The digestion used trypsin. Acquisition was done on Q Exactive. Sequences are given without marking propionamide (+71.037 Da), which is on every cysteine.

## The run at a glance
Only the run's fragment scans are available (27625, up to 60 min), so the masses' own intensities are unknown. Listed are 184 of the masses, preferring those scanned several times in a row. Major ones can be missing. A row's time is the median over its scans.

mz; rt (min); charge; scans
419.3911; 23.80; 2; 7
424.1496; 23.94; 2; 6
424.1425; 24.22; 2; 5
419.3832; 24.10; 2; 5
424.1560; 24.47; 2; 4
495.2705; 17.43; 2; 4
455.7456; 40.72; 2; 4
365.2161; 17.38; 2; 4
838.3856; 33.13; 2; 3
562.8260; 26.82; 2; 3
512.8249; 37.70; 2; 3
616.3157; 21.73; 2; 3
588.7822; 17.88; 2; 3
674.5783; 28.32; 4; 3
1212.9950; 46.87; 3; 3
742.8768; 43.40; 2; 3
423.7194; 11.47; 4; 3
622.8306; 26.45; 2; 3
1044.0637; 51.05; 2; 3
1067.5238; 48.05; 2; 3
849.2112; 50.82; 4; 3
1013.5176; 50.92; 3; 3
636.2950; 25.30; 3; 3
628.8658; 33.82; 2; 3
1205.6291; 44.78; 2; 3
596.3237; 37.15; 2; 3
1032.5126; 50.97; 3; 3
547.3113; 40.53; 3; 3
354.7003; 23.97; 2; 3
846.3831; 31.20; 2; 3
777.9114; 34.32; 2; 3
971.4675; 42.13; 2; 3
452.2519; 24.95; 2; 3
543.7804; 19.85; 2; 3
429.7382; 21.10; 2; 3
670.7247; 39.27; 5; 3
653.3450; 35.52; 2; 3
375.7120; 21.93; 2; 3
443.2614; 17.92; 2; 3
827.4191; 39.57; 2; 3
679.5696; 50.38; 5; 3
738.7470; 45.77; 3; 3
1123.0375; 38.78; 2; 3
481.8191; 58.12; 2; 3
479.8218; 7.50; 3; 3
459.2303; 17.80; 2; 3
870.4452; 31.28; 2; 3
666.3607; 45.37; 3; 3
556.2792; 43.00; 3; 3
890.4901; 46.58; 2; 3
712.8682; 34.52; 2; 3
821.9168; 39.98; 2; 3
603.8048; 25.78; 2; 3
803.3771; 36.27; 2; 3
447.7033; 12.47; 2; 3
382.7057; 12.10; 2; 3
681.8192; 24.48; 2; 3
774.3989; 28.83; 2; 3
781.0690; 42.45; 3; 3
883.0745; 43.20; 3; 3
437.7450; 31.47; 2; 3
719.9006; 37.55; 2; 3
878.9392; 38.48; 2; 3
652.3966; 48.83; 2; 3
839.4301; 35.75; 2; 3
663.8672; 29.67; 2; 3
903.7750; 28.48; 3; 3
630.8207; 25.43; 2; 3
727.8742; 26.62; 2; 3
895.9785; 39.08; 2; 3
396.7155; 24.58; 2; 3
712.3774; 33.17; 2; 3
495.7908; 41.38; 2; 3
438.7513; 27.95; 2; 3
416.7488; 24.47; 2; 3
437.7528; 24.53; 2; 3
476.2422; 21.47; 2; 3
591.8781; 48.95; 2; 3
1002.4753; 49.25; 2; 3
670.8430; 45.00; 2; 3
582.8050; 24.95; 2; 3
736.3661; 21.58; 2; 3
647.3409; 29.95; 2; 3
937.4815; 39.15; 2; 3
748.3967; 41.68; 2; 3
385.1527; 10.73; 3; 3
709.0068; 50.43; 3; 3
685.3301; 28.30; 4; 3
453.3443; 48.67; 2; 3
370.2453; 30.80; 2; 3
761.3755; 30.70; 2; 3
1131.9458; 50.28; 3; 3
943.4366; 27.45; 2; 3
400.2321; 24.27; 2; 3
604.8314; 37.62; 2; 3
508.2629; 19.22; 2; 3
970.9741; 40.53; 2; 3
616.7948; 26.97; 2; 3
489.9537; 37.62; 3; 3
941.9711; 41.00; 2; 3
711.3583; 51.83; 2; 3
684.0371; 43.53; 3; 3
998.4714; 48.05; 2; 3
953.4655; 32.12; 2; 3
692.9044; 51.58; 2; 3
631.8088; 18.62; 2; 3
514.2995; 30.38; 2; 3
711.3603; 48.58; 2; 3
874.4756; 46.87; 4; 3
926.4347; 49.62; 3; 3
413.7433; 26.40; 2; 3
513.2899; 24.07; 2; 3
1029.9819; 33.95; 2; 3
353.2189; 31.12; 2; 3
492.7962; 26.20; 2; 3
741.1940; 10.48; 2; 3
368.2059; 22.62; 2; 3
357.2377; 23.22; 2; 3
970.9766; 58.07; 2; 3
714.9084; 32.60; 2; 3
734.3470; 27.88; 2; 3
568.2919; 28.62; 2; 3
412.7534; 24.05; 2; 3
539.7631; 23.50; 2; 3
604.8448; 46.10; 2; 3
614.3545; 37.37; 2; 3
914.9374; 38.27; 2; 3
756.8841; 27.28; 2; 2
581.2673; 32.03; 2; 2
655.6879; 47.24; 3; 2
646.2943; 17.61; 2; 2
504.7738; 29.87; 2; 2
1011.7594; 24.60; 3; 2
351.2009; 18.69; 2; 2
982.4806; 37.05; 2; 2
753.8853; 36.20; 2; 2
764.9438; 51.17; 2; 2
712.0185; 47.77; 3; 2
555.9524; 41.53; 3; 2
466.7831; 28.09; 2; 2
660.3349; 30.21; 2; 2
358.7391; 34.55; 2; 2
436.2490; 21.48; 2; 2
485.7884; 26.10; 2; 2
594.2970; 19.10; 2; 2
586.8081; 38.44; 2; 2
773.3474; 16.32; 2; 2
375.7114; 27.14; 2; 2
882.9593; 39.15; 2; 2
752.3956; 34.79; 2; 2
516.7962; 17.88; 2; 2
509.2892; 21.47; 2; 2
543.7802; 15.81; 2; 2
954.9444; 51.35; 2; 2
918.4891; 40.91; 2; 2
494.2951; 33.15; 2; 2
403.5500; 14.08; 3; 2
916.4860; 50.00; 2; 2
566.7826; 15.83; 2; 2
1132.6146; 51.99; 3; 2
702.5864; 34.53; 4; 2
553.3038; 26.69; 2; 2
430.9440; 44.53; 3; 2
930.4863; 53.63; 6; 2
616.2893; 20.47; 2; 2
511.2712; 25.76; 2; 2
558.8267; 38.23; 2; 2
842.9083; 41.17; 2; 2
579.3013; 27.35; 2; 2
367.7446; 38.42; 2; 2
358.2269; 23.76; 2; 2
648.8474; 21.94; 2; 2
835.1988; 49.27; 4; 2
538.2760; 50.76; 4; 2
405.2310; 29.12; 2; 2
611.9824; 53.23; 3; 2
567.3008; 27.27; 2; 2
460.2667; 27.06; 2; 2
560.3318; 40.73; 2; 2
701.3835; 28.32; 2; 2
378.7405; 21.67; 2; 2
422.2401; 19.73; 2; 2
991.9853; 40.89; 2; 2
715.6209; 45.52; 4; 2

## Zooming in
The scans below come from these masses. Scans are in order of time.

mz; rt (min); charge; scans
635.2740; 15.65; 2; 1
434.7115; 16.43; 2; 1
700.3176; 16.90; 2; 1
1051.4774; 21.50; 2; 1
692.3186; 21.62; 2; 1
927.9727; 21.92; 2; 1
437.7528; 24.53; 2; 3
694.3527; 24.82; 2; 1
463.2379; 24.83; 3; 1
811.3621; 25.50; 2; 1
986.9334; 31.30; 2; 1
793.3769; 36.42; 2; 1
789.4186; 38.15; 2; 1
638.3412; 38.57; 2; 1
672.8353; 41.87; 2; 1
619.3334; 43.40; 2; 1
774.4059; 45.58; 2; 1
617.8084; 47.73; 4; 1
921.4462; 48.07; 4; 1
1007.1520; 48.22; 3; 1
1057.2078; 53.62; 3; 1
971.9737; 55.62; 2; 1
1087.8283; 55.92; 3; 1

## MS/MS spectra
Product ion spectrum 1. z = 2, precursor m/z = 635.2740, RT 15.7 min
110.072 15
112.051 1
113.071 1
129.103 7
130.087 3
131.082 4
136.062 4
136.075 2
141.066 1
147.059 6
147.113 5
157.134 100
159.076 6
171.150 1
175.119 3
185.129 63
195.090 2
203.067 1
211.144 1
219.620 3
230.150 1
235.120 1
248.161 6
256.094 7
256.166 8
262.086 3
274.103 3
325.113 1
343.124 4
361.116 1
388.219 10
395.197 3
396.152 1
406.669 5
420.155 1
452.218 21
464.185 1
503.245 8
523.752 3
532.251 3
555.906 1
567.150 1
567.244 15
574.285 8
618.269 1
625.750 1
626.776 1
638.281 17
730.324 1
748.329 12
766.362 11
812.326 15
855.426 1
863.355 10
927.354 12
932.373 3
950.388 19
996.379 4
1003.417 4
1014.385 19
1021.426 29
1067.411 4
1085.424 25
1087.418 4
Peak identities: 147.113 (y1 +K), 248.161 (y2 +T), 395.197 (y3 +M(+15.99)), 452.218 (y4 +G), 567.244 (y5 +D), 638.281 (y6 +A), 812.326 (y7 +C), 406.669 (y7^2), 927.354 (y8 +D), 464.185 (y8^2), 1014.385 (y9 +S), 1085.424 (y10 +A), 185.129 (b2 +AI), 256.166 (b3 +A), 129.103 (y1-H2O), 130.087 (y1-NH3), 230.150 (y2-H2O), 388.219 (y4-CH4SO), 503.245 (y5-CH4SO), 574.285 (y6-CH4SO), 748.329 (y7-CH4SO), 863.355 (y8-CH4SO), 950.388 (y9-CH4SO), 996.379 (y9-H2O), 1021.426 (y10-CH4SO), 1067.411 (y10-H2O), 157.134 (a2), 131.082 (AS-CO internal), 141.066 (AS-H2O internal), 159.076 (AS internal), 203.067 (SD internal), 256.094 (ASD-H2O internal), 274.103 (ASD internal), 361.116 (DCA internal)
Candidate sequences: {"AIASDCADGM(+15.99)TK": "probable, 90%"}

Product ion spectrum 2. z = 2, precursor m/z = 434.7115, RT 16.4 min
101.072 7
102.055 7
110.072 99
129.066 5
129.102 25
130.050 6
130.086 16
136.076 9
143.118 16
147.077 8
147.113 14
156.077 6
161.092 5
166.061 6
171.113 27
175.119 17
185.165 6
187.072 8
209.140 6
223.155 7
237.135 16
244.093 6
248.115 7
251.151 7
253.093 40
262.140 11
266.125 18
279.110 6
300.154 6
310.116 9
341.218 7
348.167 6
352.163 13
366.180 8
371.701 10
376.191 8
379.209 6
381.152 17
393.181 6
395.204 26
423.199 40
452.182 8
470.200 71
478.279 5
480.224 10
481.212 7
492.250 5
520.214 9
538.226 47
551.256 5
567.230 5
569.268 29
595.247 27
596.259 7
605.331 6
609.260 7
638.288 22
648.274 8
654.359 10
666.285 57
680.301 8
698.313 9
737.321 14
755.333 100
Peak identities: none
Candidate sequences: none found

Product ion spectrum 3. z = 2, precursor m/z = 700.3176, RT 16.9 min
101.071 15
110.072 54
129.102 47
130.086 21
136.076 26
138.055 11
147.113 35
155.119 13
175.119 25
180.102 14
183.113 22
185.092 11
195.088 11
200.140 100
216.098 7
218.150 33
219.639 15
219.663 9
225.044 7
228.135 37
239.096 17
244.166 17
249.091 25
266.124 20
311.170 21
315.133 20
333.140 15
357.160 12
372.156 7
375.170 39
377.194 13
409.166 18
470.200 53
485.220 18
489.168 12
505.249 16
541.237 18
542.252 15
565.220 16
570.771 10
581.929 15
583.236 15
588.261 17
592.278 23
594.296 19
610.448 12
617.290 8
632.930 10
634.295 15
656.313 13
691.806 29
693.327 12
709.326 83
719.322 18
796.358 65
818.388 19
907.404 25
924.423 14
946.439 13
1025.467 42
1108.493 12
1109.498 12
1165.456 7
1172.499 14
Peak identities: 333.140 (y3 +QEG), 470.200 (y4 +H), 541.237 (y5 +A), 709.326 (y7 +PA), 796.358 (y8 +S), 924.423 (y9 +Q), 1025.467 (y10 +T), 1172.499 (y11 +M(+15.99)), 228.135 (b2 +NL), 375.170 (b3 +M(+15.99)), 315.133 (y3-H2O), 634.295 (y12-H2O^2), 311.170 (b3-CH4SO), 357.160 (b3-H2O), 200.140 (a2), 691.806 (precursor-NH3^2), 185.092 (SP internal), 216.098 (QS internal), 249.091 (M(+15.99)T internal), 266.124 (HQ internal), 377.194 (PAAH internal), 505.249 (PAAHQ internal), 101.071 (immonium Q), 110.072 (immonium H)
Candidate sequences: {"NLM(+15.99)TQSPAAHQEG": "confident, 99%"}

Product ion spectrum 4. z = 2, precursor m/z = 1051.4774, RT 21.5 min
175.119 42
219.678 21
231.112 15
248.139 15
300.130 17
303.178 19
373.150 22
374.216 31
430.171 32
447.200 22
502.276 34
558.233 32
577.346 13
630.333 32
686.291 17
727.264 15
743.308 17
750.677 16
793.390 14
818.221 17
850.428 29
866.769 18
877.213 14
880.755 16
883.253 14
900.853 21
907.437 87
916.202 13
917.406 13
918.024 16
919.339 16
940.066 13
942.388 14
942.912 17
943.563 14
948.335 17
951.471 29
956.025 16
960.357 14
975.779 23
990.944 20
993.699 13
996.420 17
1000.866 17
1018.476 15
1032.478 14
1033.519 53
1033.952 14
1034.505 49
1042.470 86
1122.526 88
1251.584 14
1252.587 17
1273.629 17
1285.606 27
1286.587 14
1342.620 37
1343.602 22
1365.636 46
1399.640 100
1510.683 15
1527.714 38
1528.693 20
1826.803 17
Peak identities: 175.119 (y1 +R), 303.178 (y2 +Q), 374.216 (y3 +A), 502.276 (y4 +Q), 630.333 (y5 +Q), 793.390 (y6 +Y), 850.428 (y7 +G), 907.437 (y8 +G), 1122.526 (y10 +SQ), 1285.606 (y11 +Y), 1342.620 (y12 +G), 1399.640 (y13 +G), 1527.714 (y14 +Q), 1826.803 (y18), 447.200 (b5), 1018.476 (y9-NH3), 1510.683 (y14-NH3), 373.150 (b4-NH3), 430.171 (b5-NH3), 558.233 (b6-NH3), 686.291 (b7-NH3), 743.308 (b8-NH3), 248.139 (a2), 1042.470 (precursor-H2O^2), 300.130 (GGGQ internal)
Candidate sequences: {"QFGGGQQGGYSQGGYQQAQR": "confident, 99%"}

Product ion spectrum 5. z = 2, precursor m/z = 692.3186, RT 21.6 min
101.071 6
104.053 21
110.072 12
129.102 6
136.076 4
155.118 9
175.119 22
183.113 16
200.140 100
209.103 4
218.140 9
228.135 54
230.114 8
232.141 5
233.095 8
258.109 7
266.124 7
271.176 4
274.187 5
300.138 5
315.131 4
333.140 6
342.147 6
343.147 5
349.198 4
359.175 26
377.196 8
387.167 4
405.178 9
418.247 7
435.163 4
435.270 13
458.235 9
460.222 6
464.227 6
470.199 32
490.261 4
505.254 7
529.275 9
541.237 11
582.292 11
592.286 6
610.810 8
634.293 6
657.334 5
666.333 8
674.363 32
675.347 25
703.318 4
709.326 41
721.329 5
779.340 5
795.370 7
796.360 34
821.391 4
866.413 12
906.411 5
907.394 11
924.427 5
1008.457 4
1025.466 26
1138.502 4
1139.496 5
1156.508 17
Relative to scan 3, the neutral mass is about 16.00 Da lighter. The peaks in common include scan 3's b2, y3, y4, y5, y7, y8 and y10. Moved by the same mass: scan 3's b3 to 359.175, y11 to 1156.508.
Peak identities: 333.140 (y3 +QEG), 470.199 (y4 +H), 541.237 (y5 +A), 709.326 (y7 +PA), 796.360 (y8 +S), 1025.466 (y10 +TQ), 1156.508 (y11 +M), 228.135 (b2 +NL), 359.175 (b3 +M), 460.222 (b4 +T), 315.131 (y3-H2O), 906.411 (y9-H2O), 907.394 (y9-NH3), 1138.502 (y11-H2O), 342.147 (b3-NH3), 200.140 (a2), 209.103 (AH internal), 230.114 (TQ internal), 233.095 (MT internal), 258.109 (QE internal), 266.124 (HQ internal), 377.196 (PAAH internal), 505.254 (PAAHQ internal), 634.293 (PAAHQE internal), 101.071 (immonium Q), 104.053 (immonium M), 110.072 (immonium H), 1139.496 (y11-H2O+i)
Candidate sequences: {"NLMTQSPAAHQEG": "confident, 99%"}
Likely co-fragmented peptide: YGPSLAEHAPEGR, charge 2, m/z 692.34; its peaks: 175.119 (y1), 232.141 (y2), 405.178 (b4), 458.235 (y4), 529.275 (y5), 666.333 (y6), 795.370 (y7), 866.413 (y8)

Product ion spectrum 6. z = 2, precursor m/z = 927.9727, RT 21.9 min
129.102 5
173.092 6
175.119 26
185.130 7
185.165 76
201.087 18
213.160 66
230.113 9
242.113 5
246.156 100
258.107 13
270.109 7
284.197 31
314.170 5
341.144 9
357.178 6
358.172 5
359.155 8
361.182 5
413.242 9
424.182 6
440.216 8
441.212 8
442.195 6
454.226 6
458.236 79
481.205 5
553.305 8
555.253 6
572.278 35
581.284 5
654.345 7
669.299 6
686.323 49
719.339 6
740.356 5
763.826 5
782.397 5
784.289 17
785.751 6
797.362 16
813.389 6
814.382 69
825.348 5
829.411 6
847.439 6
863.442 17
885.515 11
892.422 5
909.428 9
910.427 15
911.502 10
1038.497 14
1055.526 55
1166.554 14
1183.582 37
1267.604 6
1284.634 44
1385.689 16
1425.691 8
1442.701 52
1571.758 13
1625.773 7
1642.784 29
Peak identities: 175.119 (y1 +R), 246.156 (y2 +A), 361.182 (y3 +D), 458.236 (y4 +P), 572.278 (y5 +N), 686.323 (y6 +N), 814.382 (y7 +Q), 1055.526 (y9 +QL), 1183.582 (y10 +Q), 1284.634 (y11 +T), 1385.689 (y12 +T), 1442.701 (y13 +G), 1571.758 (y14 +E), 1642.784 (y15 +A), 213.160 (b2 +VI), 284.197 (b3 +A), 413.242 (b4 +E), 441.212 (y4-NH3), 555.253 (y5-NH3), 669.299 (y6-NH3), 797.362 (y7-NH3), 1038.497 (y9-NH3), 1166.554 (y10-NH3), 1267.604 (y11-NH3), 654.345 (b7-H2O), 185.165 (a2), 173.092 (AE-CO internal), 185.130 (IA internal), 201.087 (AE internal), 230.113 (TQ internal), 258.107 (AEG internal), 314.170 (IAE internal), 358.172 (TQQ internal), 359.155 (AEGT internal)
Candidate sequences: {"VIAEGTTQQLQNNPDAR": "confident, 99%"}

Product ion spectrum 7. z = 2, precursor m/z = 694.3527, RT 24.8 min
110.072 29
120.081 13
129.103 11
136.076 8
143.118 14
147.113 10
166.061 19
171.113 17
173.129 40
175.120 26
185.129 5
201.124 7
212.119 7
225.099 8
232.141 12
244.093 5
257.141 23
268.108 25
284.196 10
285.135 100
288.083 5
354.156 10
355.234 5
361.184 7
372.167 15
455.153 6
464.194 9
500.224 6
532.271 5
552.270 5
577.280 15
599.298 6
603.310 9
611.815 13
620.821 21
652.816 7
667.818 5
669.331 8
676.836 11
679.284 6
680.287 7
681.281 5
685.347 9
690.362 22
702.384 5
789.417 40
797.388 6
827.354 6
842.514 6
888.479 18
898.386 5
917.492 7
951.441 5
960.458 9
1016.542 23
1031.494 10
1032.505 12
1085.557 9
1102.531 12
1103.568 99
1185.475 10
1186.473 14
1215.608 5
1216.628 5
Peak identities: 175.120 (y1 +R), 232.141 (y2 +G), 361.184 (y3 +E), 603.310 (y5 +LE), 702.384 (y6 +V), 789.417 (y7 +S), 888.479 (y8 +V), 1016.542 (y9 +Q), 1103.568 (y10 +S), 620.821 (y11^2 +H), 285.135 (b2 +FH), 372.167 (b3 +S), 500.224 (b4 +Q), 599.298 (b5 +V), 1085.557 (y10-H2O), 611.815 (y11-H2O^2), 354.156 (b3-H2O), 257.141 (a2), 685.347 (precursor-H2O^2), 225.099 (HS internal), 110.072 (immonium H), 120.081 (immonium F)
Candidate sequences: {"FHSQVSVLEEGR": "confident, 99%"}
Likely co-fragmented peptide: EGGNDQVILCDR, charge 2, m/z 695.33; its peaks: 244.093 (b3), 464.194 (y3), 577.280 (y4), 690.362 (y5), 917.492 (y7)

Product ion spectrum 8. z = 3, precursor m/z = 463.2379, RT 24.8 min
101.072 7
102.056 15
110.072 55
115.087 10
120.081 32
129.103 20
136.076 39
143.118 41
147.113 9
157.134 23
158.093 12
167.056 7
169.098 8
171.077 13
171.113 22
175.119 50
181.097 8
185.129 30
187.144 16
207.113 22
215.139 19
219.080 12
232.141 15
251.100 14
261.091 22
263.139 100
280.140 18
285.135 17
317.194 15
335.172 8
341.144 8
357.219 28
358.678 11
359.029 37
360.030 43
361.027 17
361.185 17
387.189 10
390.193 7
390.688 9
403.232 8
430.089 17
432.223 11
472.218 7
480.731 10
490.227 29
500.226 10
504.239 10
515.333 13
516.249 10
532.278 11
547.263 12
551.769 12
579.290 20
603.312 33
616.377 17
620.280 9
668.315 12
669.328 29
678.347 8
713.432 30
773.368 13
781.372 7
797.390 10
The same neutral mass as scan 7, in a different charge state and at about the same time. Shared peaks include that scan's b2, b4, y1, y2, y3 and y5.
Peak identities: 175.119 (y1 +R), 232.141 (y2 +G), 361.185 (y3 +E), 181.097 (y3^2), 490.227 (y4 +E), 603.312 (y5 +L), 285.135 (b2 +FH), 500.226 (b4 +SQ), 158.093 (y1-NH3), 472.218 (y4-H2O), 668.315 (b6-H2O), 101.072 (immonium Q), 102.056 (immonium E), 110.072 (immonium H), 120.081 (immonium F)
Candidate sequences: {"FHSQVSVLEEGR": "confident, 99%"}

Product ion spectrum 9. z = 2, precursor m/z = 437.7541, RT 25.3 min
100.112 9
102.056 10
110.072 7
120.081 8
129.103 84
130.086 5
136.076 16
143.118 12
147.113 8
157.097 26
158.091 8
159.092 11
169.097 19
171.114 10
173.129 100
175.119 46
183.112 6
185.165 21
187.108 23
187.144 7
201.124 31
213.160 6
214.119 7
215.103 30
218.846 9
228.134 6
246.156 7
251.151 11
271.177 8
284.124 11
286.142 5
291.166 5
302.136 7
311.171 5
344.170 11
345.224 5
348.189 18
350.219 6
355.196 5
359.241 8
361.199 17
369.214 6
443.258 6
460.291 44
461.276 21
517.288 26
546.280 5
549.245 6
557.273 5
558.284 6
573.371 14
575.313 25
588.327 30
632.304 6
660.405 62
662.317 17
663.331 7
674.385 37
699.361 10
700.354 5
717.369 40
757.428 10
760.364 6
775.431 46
Peak identities: 175.119 (y1 +R), 359.241 (y3 +AL), 460.291 (y4 +T), 573.371 (y5 +I), 660.405 (y6 +S), 775.431 (y7 +D), 215.103 (b2 +VD), 302.136 (b3 +S), 158.091 (y1-NH3), 271.177 (y2-NH3), 443.258 (y4-NH3), 757.428 (y7-H2O), 284.124 (b3-H2O), 187.108 (a2)
Candidate sequences: {"VDSITALR": "probable, 95%"}
Likely co-fragmented peptide: GVEAGVWR, charge 2, m/z 437.23; its peaks: 157.097 (b2), 286.142 (b3), 361.199 (y2), 517.288 (y4), 588.327 (y5), 717.369 (y6)

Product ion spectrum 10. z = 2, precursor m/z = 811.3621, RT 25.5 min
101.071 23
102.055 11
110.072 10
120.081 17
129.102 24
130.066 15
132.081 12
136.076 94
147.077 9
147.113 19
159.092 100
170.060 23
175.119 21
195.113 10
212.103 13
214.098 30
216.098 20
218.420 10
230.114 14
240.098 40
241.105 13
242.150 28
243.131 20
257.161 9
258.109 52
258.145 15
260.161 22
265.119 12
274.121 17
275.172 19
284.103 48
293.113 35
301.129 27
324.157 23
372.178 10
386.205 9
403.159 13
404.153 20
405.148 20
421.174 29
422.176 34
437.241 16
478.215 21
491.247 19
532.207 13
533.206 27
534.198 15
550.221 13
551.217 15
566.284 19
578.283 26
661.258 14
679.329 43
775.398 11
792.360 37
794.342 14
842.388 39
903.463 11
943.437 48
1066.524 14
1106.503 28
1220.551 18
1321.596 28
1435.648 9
Peak identities: 147.113 (y1 +K), 275.172 (y2 +Q), 491.247 (y4 +SE), 578.283 (y5 +S), 679.329 (y6 +T), 842.388 (y7 +Y), 943.437 (y8 +T), 1106.503 (y9 +Y), 1220.551 (y10 +N), 1321.596 (y11 +T), 1435.648 (y12 +N), 301.129 (b2 +WN), 129.102 (y1-H2O), 257.161 (y2-H2O), 258.145 (y2-NH3), 386.205 (y3-H2O), 284.103 (b2-NH3), 101.071 (immonium Q), 102.055 (immonium E), 136.076 (immonium Y), 159.092 (immonium W)
Candidate sequences: {"WNTNYTYTSSEQK": "confident, 99%"}

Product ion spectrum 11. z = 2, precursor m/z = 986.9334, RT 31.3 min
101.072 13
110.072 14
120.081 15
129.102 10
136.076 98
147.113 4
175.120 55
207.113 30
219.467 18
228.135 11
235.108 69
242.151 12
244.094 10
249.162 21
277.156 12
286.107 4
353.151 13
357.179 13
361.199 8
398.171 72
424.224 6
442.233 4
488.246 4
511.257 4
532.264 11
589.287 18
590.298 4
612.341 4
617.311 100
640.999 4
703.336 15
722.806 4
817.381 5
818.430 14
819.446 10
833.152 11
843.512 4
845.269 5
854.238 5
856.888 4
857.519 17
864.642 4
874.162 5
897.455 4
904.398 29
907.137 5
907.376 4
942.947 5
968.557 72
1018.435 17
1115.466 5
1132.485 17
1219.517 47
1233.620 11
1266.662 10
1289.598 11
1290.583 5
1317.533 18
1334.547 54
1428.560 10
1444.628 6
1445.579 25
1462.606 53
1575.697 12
Peak identities: 175.120 (y1 +R), 361.199 (y2 +W), 532.264 (y4 +GN), 589.287 (y5 +G), 703.336 (y6 +N), 817.381 (y7 +N), 904.398 (y8 +S), 1018.435 (y9 +N), 1132.485 (y10 +N), 1219.517 (y11 +S), 1334.547 (y12 +D), 1462.606 (y13 +Q), 1575.697 (y14 +I), 235.108 (b2 +SF), 398.171 (b3 +Y), 511.257 (b4 +I), 1115.466 (y10-NH3), 1317.533 (y12-NH3), 1445.579 (y13-NH3), 722.806 (y13-H2O^2), 207.113 (a2), 242.151 (IQ internal), 244.094 (QD internal), 249.162 (YI-CO internal), 277.156 (YI internal), 357.179 (IQD internal), 424.224 (FYI internal), 101.072 (immonium Q), 120.081 (immonium F), 136.076 (immonium Y)
Candidate sequences: {"SFYIQDSNNSNNGGNWR": "confident, 99%"}

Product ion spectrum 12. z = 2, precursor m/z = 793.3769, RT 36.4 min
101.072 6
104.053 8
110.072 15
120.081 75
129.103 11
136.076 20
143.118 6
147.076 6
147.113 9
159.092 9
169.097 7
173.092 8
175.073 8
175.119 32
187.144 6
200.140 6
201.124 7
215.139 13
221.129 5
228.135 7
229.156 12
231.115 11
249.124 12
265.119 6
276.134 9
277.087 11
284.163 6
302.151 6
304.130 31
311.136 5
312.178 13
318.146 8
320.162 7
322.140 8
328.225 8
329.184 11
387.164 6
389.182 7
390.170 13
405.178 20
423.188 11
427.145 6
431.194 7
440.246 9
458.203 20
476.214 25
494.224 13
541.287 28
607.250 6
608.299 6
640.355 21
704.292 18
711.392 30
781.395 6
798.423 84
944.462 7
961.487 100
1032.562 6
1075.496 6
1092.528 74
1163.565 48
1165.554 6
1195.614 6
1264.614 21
Peak identities: 175.119 (y1 +R), 312.178 (y2 +H), 541.287 (y4 +TQ), 640.355 (y5 +V), 711.392 (y6 +A), 798.423 (y7 +S), 961.487 (y8 +Y), 1092.528 (y9 +M), 1163.565 (y10 +A), 1264.614 (y11 +T), 175.073 (b2 +SS), 322.140 (b3 +F), 423.188 (b4 +T), 494.224 (b5 +A), 781.395 (y7-NH3), 944.462 (y8-NH3), 1075.496 (y9-NH3), 304.130 (b3-H2O), 405.178 (b4-H2O), 476.214 (b5-H2O), 607.250 (b6-H2O), 147.076 (a2), 173.092 (TA internal), 201.124 (VT internal), 221.129 (FT-CO internal), 231.115 (FT-H2O internal), 249.124 (FT internal), 302.151 (FTA-H2O internal), 320.162 (FTA internal), 329.184 (VTQ internal), 101.072 (immonium Q), 104.053 (immonium M), 110.072 (immonium H), 120.081 (immonium F), 136.076 (immonium Y)
Candidate sequences: {"SSFTAMYSAVTQHR": "confident, 99%"}

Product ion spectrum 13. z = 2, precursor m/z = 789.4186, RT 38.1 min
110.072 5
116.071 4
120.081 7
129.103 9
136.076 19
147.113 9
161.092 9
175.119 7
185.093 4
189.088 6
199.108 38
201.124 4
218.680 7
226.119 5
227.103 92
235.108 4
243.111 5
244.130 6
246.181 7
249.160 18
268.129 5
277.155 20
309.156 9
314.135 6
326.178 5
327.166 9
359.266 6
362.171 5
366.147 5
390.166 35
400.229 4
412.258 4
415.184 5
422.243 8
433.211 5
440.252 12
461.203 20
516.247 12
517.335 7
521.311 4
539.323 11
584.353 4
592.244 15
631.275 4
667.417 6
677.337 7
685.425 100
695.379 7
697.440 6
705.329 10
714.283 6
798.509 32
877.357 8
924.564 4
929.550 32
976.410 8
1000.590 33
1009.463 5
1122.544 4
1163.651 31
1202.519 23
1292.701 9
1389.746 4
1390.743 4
Peak identities: 147.113 (y1 +K), 246.181 (y2 +V), 359.266 (y3 +I), 517.335 (y5 +GT), 685.425 (y7 +PA), 798.509 (y8 +L), 929.550 (y9 +M), 1000.590 (y10 +A), 1163.651 (y11 +Y), 1292.701 (y12 +E), 1389.746 (y13 +P), 695.379 (y13^2), 189.088 (b2 +TS), 415.184 (b4 +PE), 129.103 (y1-H2O), 667.417 (y7-H2O), 268.129 (b3-H2O), 631.275 (b6-H2O), 161.092 (a2), 226.119 (PAG internal), 314.135 (SPE internal), 327.166 (PAGT internal), 366.147 (YAM internal), 390.166 (PEY internal), 440.252 (PAGTI internal), 461.203 (PEYA internal), 539.323 (PAGTIV internal), 592.244 (PEYAM internal), 705.329 (PEYAML internal), 136.076 (immonium Y), 1390.743 (y13+i)
Candidate sequences: {"TSPEYAMLPAGTIVK": "confident, 99%"}

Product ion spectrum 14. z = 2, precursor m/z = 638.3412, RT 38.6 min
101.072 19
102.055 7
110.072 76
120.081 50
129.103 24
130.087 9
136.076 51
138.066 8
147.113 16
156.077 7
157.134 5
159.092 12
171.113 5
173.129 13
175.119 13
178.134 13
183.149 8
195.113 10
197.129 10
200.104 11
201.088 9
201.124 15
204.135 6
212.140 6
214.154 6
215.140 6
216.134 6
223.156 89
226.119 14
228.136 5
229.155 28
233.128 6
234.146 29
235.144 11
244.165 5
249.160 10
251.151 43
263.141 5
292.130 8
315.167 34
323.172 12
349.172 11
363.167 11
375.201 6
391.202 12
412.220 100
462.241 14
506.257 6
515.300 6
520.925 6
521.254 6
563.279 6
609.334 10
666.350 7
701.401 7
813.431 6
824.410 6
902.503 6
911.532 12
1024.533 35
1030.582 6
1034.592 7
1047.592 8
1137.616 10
Peak identities: 315.167 (y3 +PQA), 412.220 (y4 +P), 263.141 (b2 +VY), 391.202 (b3 +Q), 462.241 (b4 +A), 200.104 (y2-H2O), 201.088 (y2-NH3), 235.144 (a2), 228.136 (AVG internal), 323.172 (PPQ internal), 363.167 (YQA internal), 101.072 (immonium Q), 120.081 (immonium F), 136.076 (immonium Y)
Candidate sequences: {"VYQAVGFVPPQA": "probable, 90%"}

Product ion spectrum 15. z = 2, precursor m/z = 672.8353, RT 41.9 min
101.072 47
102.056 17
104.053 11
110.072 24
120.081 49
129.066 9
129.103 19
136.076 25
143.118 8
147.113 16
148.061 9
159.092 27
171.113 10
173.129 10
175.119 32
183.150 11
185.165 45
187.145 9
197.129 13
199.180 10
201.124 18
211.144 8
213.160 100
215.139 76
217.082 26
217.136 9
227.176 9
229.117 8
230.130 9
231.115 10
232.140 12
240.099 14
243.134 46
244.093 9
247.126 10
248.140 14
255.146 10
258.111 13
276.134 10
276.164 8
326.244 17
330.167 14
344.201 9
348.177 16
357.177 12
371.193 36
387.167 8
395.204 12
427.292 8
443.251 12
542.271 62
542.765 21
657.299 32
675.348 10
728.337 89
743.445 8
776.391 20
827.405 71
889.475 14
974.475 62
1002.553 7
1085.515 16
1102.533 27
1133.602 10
Peak identities: 175.119 (y1 +R), 232.140 (y2 +G), 395.204 (y3 +Y), 542.271 (y4 +F), 657.299 (y5 +D), 728.337 (y6 +A), 827.405 (y7 +V), 974.475 (y8 +F), 1102.533 (y9 +Q), 243.134 (b2 +LE), 371.193 (b3 +Q), 1085.515 (y9-NH3), 542.765 (y9-H2O^2), 215.139 (a2), 143.118 (VA-CO internal), 171.113 (VA internal), 240.099 (EQ-H2O internal), 248.140 (QF-CO internal), 258.111 (EQ internal), 276.134 (QF internal), 101.072 (immonium Q), 102.056 (immonium E), 120.081 (immonium F), 136.076 (immonium Y)
Candidate sequences: {"LEQFVADFYGR": "confident, 99%"}
Likely co-fragmented peptide: LVMLLTGTDNIR, charge 2, m/z 673.38; its peaks: 213.160 (b2), 344.201 (b3), 776.391 (y7), 889.475 (y8), 1002.553 (y9), 1133.602 (y10)

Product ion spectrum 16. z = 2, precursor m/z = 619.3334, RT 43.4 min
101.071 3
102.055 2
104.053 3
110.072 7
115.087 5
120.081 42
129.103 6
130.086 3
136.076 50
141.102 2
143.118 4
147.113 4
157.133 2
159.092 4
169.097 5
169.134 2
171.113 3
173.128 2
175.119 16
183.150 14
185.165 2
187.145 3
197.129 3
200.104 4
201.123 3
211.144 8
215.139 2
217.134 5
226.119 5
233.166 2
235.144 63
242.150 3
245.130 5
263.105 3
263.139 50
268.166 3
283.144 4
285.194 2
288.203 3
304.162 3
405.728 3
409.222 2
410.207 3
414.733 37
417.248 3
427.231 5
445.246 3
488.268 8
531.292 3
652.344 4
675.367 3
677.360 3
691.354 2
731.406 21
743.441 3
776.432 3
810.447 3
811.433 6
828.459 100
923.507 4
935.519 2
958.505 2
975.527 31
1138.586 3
Peak identities: 175.119 (y1 +R), 304.162 (y2 +E), 417.248 (y3 +L), 531.292 (y4 +N), 731.406 (y6 +LS), 828.459 (y7 +P), 414.733 (y7^2), 975.527 (y8 +F), 488.268 (y8^2), 1138.586 (y9 +Y), 263.139 (b2 +VY), 410.207 (b3 +F), 810.447 (y7-H2O), 811.433 (y7-NH3), 405.728 (y7-H2O^2), 958.505 (y8-NH3), 245.130 (b2-H2O), 235.144 (a2), 173.128 (LS-CO internal), 183.150 (PL-CO internal), 201.123 (LS internal), 211.144 (PL internal), 445.246 (FPLS internal), 102.055 (immonium E), 120.081 (immonium F), 136.076 (immonium Y)
Candidate sequences: {"VYFPLSNLER": "confident, 99%"}
Likely co-fragmented peptide: QAGGLPQPAVFITAEQVK, charge 3, m/z 618.68; its peaks: 147.113 (y1), 200.104 (b2), 427.231 (b5), 652.344 (b7), 675.367 (y6), 935.519 (y8)

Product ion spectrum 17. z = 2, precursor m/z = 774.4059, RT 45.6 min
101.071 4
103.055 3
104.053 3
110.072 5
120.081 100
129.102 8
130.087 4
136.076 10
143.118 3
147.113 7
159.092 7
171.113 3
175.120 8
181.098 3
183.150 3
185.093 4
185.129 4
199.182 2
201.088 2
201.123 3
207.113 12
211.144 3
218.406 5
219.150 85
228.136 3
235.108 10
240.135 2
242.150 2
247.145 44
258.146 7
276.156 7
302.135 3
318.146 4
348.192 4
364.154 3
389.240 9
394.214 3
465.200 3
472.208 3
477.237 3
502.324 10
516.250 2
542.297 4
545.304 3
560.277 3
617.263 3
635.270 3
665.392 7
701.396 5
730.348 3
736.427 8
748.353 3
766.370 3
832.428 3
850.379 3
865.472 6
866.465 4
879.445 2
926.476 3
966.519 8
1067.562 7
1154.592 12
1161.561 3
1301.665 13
Peak identities: 147.113 (y1 +K), 276.156 (y2 +E), 389.240 (y3 +I), 502.324 (y4 +L), 665.392 (y5 +Y), 736.427 (y6 +A), 865.472 (y7 +E), 966.519 (y8 +T), 1067.562 (y9 +T), 1154.592 (y10 +S), 1301.665 (y11 +F), 247.145 (b2 +FV), 394.214 (b3 +F), 129.102 (y1-H2O), 130.087 (y1-NH3), 258.146 (y2-H2O), 219.150 (a2), 201.088 (EA internal), 207.113 (FS-CO internal), 235.108 (FS internal), 302.135 (TEA internal), 348.192 (AYL internal), 364.154 (EAY internal), 465.200 (TEAY internal), 477.237 (EAYL internal), 120.081 (immonium F), 136.076 (immonium Y)
Candidate sequences: {"FVFSTTEAYLIEK": "confident, 99%"}

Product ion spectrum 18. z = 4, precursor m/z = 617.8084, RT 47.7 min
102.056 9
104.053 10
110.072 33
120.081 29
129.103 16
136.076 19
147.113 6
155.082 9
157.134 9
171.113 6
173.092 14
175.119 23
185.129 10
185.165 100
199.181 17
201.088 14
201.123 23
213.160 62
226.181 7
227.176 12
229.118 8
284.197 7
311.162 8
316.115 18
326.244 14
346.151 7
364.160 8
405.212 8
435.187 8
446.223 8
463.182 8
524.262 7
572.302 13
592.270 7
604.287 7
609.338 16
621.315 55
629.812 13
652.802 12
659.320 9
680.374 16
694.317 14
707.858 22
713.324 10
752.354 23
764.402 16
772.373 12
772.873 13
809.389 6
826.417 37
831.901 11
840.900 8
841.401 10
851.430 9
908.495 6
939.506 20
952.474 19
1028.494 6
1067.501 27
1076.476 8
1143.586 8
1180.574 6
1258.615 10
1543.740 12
Peak identities: 175.119 (y1 +R), 524.262 (y3 +WY), 621.315 (y4 +P), 311.162 (y4^2), 752.354 (y5 +M), 851.430 (y6 +V), 952.474 (y7 +T), 1067.501 (y8 +D), 1180.574 (y9 +I), 659.320 (y10^2 +H), 1543.740 (y12 +PE), 772.373 (y12^2), 840.900 (y13^2 +H), 1028.494 (y16^2 +DFI), 213.160 (b2 +VI), 284.197 (b3 +A), 604.287 (y4-NH3), 831.901 (y13-H2O^2), 185.165 (a2), 157.134 (IA-CO internal), 173.092 (AE-CO internal), 185.129 (IA internal), 201.088 (AE internal), 201.123 (TV internal), 229.118 (ID internal), 316.115 (AED internal), 346.151 (HPE-H2O internal), 364.160 (HPE internal), 463.182 (AEDF internal), 592.270 (PEHID internal), 102.056 (immonium E), 104.053 (immonium M), 110.072 (immonium H), 120.081 (immonium F), 136.076 (immonium Y), 772.873 (y12^2+i), 841.401 (y13^2+i)
Candidate sequences: {"VIAEDFIHPEHIDTVMPWYR": "confident, 99%"}

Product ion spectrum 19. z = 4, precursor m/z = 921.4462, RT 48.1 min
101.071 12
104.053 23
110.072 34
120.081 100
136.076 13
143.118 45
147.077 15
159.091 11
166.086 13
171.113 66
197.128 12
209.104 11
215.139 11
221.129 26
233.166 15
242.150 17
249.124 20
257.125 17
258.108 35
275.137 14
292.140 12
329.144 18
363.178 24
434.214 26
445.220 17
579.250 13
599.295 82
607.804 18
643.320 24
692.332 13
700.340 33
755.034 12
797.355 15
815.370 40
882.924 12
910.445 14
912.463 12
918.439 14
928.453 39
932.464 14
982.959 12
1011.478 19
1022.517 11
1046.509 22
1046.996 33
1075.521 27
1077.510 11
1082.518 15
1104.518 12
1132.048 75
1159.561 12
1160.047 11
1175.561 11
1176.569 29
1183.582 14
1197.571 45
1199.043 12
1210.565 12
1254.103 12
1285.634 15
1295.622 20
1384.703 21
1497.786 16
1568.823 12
Peak identities: 166.086 (y1 +F), 445.220 (y4 +HAA), 599.295 (y6 +PG), 700.340 (y7 +T), 815.370 (y8 +D), 928.453 (y9 +L), 1075.521 (y10 +F), 1176.569 (y11 +T), 171.113 (b2 +VA), 242.150 (b3 +A), 1046.509 (b21^2), 1132.048 (b23^2 +NG), 755.034 (b23^3), 1197.571 (b24^2 +M), 1254.103 (b25^2 +I), 797.355 (y8-H2O), 910.445 (y9-H2O), 1295.622 (b26-H2O^2), 143.118 (a2), 197.128 (IT-H2O internal), 209.104 (HA internal), 215.139 (IT internal), 221.129 (TF-CO internal), 249.124 (TF internal), 258.108 (AGE internal), 292.140 (PGH internal), 329.144 (AAGE internal), 363.178 (PGHA internal), 434.214 (PGHAA internal), 101.071 (immonium Q), 104.053 (immonium M), 110.072 (immonium H), 120.081 (immonium F), 136.076 (immonium Y)
Candidate sequences: {"VAAGEAGGITQHIGAYHVETENGMITFLDTPGHAAF": "probable, 90%"}

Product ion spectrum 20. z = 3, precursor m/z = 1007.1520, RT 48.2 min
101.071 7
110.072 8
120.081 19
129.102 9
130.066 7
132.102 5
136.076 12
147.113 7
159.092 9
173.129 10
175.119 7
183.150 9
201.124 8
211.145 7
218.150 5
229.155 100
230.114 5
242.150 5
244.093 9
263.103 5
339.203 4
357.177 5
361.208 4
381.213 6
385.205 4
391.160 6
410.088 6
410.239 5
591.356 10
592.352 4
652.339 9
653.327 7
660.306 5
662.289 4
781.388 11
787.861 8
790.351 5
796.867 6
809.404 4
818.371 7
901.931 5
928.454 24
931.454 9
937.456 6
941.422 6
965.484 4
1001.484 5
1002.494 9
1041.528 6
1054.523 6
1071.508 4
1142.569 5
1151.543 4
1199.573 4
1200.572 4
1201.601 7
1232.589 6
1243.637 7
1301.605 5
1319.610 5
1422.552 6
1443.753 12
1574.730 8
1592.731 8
Peak identities: 132.102 (y1 +L), 229.155 (y2 +P), 818.371 (b7), 931.454 (b8 +I), 1002.494 (b9 +A), 1232.589 (b11 +TE), 1319.610 (b12 +S), 660.306 (b12^2), 1592.731 (b14 +WS), 796.867 (b14^2), 901.931 (b16^2 +PL), 937.456 (b17^2 +A), 1001.484 (b18^2 +Q), 1151.543 (b22^2), 211.145 (y2-H2O), 339.203 (y3-H2O), 1199.573 (y12-H2O), 1301.605 (b12-H2O), 1574.730 (b14-H2O), 787.861 (b14-H2O^2), 928.454 (b17-H2O^2), 244.093 (DQ internal), 263.103 (FD internal), 391.160 (FDQ internal), 410.239 (PLAQ internal), 101.071 (immonium Q), 110.072 (immonium H), 120.081 (immonium F), 159.092 (immonium W), 1200.572 (y12-H2O+i)
Candidate sequences: {"AWNATHHIATESWSPLAQGGEGVFDQPL": "probable, 90%"}

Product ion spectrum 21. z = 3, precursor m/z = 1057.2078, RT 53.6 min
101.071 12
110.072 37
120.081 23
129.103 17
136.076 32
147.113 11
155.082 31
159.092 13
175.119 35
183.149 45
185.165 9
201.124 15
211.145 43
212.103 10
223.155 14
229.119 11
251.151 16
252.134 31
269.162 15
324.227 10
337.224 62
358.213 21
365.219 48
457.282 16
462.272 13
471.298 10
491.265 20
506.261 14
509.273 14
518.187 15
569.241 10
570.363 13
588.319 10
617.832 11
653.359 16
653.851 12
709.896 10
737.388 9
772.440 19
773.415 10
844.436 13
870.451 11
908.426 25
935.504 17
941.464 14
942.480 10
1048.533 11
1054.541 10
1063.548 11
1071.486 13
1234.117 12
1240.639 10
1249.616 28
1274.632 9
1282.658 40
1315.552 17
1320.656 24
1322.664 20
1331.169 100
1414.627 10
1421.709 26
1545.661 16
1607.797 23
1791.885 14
Peak identities: 175.119 (y1 +R), 358.213 (y6^2), 772.440 (y7 +G), 935.504 (y8 +Y), 1063.548 (y9 +Q), 1249.616 (y11 +GE), 1320.656 (y12 +A), 1421.709 (y13 +T), 1607.797 (y14 +W), 1791.885 (y16 +AL), 1234.117 (y22^2), 1282.658 (y23^2 +P), 1331.169 (y24^2 +P), 509.273 (b6), 1322.664 (y24-NH3^2), 491.265 (b6-H2O), 588.319 (b7-H2O), 773.415 (b16-NH3^2), 155.082 (PG internal), 183.149 (PL-CO internal), 201.124 (VE-CO internal), 211.145 (PL internal), 223.155 (IH-CO internal), 229.119 (VE internal), 251.151 (IH internal), 252.134 (PGP internal), 365.219 (PGPL internal), 462.272 (PGPLP internal), 506.261 (PPPVD internal), 101.071 (immonium Q), 110.072 (immonium H), 136.076 (immonium Y), 159.092 (immonium W)
Candidate sequences: {"GSPGPLPPPVDNIHALWTAGEQYGVEQALR": "probable, 90%"}

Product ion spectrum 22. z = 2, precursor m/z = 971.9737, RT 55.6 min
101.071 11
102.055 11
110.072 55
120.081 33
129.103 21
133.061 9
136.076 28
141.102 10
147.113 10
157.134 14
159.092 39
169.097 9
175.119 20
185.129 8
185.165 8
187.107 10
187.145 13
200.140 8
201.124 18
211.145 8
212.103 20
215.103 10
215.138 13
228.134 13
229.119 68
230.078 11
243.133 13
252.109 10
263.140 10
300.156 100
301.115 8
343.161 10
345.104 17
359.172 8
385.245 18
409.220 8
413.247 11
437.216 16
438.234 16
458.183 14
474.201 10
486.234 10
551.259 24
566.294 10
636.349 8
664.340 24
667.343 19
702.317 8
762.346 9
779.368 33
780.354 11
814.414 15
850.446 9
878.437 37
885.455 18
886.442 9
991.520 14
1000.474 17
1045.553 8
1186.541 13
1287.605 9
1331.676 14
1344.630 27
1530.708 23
Peak identities: 147.113 (y1 +K), 438.234 (y4 +GAY), 566.294 (y5 +Q), 667.343 (y6 +T), 814.414 (y7 +F), 885.455 (y8 +A), 1000.474 (y9 +D), 1186.541 (y10 +W), 1287.605 (y11 +T), 1344.630 (y12 +G), 1530.708 (y13 +W), 229.119 (b2 +ID), 300.156 (b3 +A), 413.247 (b4 +I), 129.103 (y1-H2O), 201.124 (a2), 385.245 (a4), 157.134 (AI-CO internal), 185.129 (AI internal), 474.201 (TWDA internal), 486.234 (DAIW internal), 101.071 (immonium Q), 120.081 (immonium F), 136.076 (immonium Y), 159.092 (immonium W)
Candidate sequences: {"IDAIWGTWDAFTQGAYK": "confident, 99%"}

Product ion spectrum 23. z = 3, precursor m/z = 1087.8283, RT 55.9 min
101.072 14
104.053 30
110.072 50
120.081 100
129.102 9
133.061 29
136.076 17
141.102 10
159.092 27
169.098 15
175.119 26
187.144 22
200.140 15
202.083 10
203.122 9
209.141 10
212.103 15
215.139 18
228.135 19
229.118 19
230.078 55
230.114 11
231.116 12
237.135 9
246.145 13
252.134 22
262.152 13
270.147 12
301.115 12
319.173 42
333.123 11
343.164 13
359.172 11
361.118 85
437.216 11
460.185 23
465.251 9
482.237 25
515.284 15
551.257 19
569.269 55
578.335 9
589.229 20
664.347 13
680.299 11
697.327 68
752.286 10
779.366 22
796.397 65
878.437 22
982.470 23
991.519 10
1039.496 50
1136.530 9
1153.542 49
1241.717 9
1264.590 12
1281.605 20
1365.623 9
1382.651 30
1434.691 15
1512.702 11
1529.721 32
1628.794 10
Peak identities: 175.119 (y1 +R), 262.152 (y2 +S), 319.173 (y3 +G), 482.237 (y4 +Y), 569.269 (y5 +S), 697.327 (y6 +Q), 796.397 (y7 +V), 982.470 (y8 +W), 1039.496 (y9 +G), 1153.542 (y10 +N), 1281.605 (y11 +Q), 1382.651 (y12 +T), 1529.721 (y13 +F), 1628.794 (y14 +V), 230.078 (b2 +ND), 361.118 (b3 +M), 460.185 (b4 +V), 589.229 (b5 +E), 752.286 (b6 +Y), 551.257 (y5-H2O), 680.299 (y6-NH3), 779.366 (y7-NH3), 1365.623 (y12-NH3), 1512.702 (y13-NH3), 202.083 (a2), 333.123 (a3), 200.140 (NL-CO internal), 203.122 (MV-CO internal), 212.103 (TQ-H2O internal), 228.135 (NL internal), 229.118 (VE internal), 230.114 (TQ internal), 231.116 (MV internal), 301.115 (GEN internal), 343.164 (NLD internal), 101.072 (immonium Q), 104.053 (immonium M), 120.081 (immonium F), 136.076 (immonium Y), 159.092 (immonium W)
Candidate sequences: {"NDMVEYFGENLDGFVFTQNGWVQSYGSR picked at isotope +2": "probable, 95%"}

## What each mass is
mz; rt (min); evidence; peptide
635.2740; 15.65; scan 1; AIASDCADGM(+15.99)TK
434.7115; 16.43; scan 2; no label
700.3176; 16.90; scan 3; NLM(+15.99)TQSPAAHQEG
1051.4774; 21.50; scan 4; QFGGGQQGGYSQGGYQQAQR
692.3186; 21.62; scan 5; NLMTQSPAAHQEG
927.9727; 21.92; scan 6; VIAEGTTQQLQNNPDAR
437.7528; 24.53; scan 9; VDSITALR
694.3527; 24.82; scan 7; FHSQVSVLEEGR
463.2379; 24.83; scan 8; FHSQVSVLEEGR
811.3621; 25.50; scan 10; WNTNYTYTSSEQK
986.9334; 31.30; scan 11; SFYIQDSNNSNNGGNWR
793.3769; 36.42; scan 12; SSFTAMYSAVTQHR
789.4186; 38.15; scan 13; TSPEYAMLPAGTIVK
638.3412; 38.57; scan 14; VYQAVGFVPPQA
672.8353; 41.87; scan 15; LEQFVADFYGR
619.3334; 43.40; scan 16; VYFPLSNLER
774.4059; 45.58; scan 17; FVFSTTEAYLIEK
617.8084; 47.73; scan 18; VIAEDFIHPEHIDTVMPWYR
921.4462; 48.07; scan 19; VAAGEAGGITQHIGAYHVETENGMITFLDTPGHAAF
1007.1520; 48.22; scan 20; AWNATHHIATESWSPLAQGGEGVFDQPL
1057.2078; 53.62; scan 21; GSPGPLPPPVDNIHALWTAGEQYGVEQALR
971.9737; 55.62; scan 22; IDAIWGTWDAFTQGAYK
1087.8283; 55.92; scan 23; NDMVEYFGENLDGFVFTQNGWVQSYGSR picked at isotope +2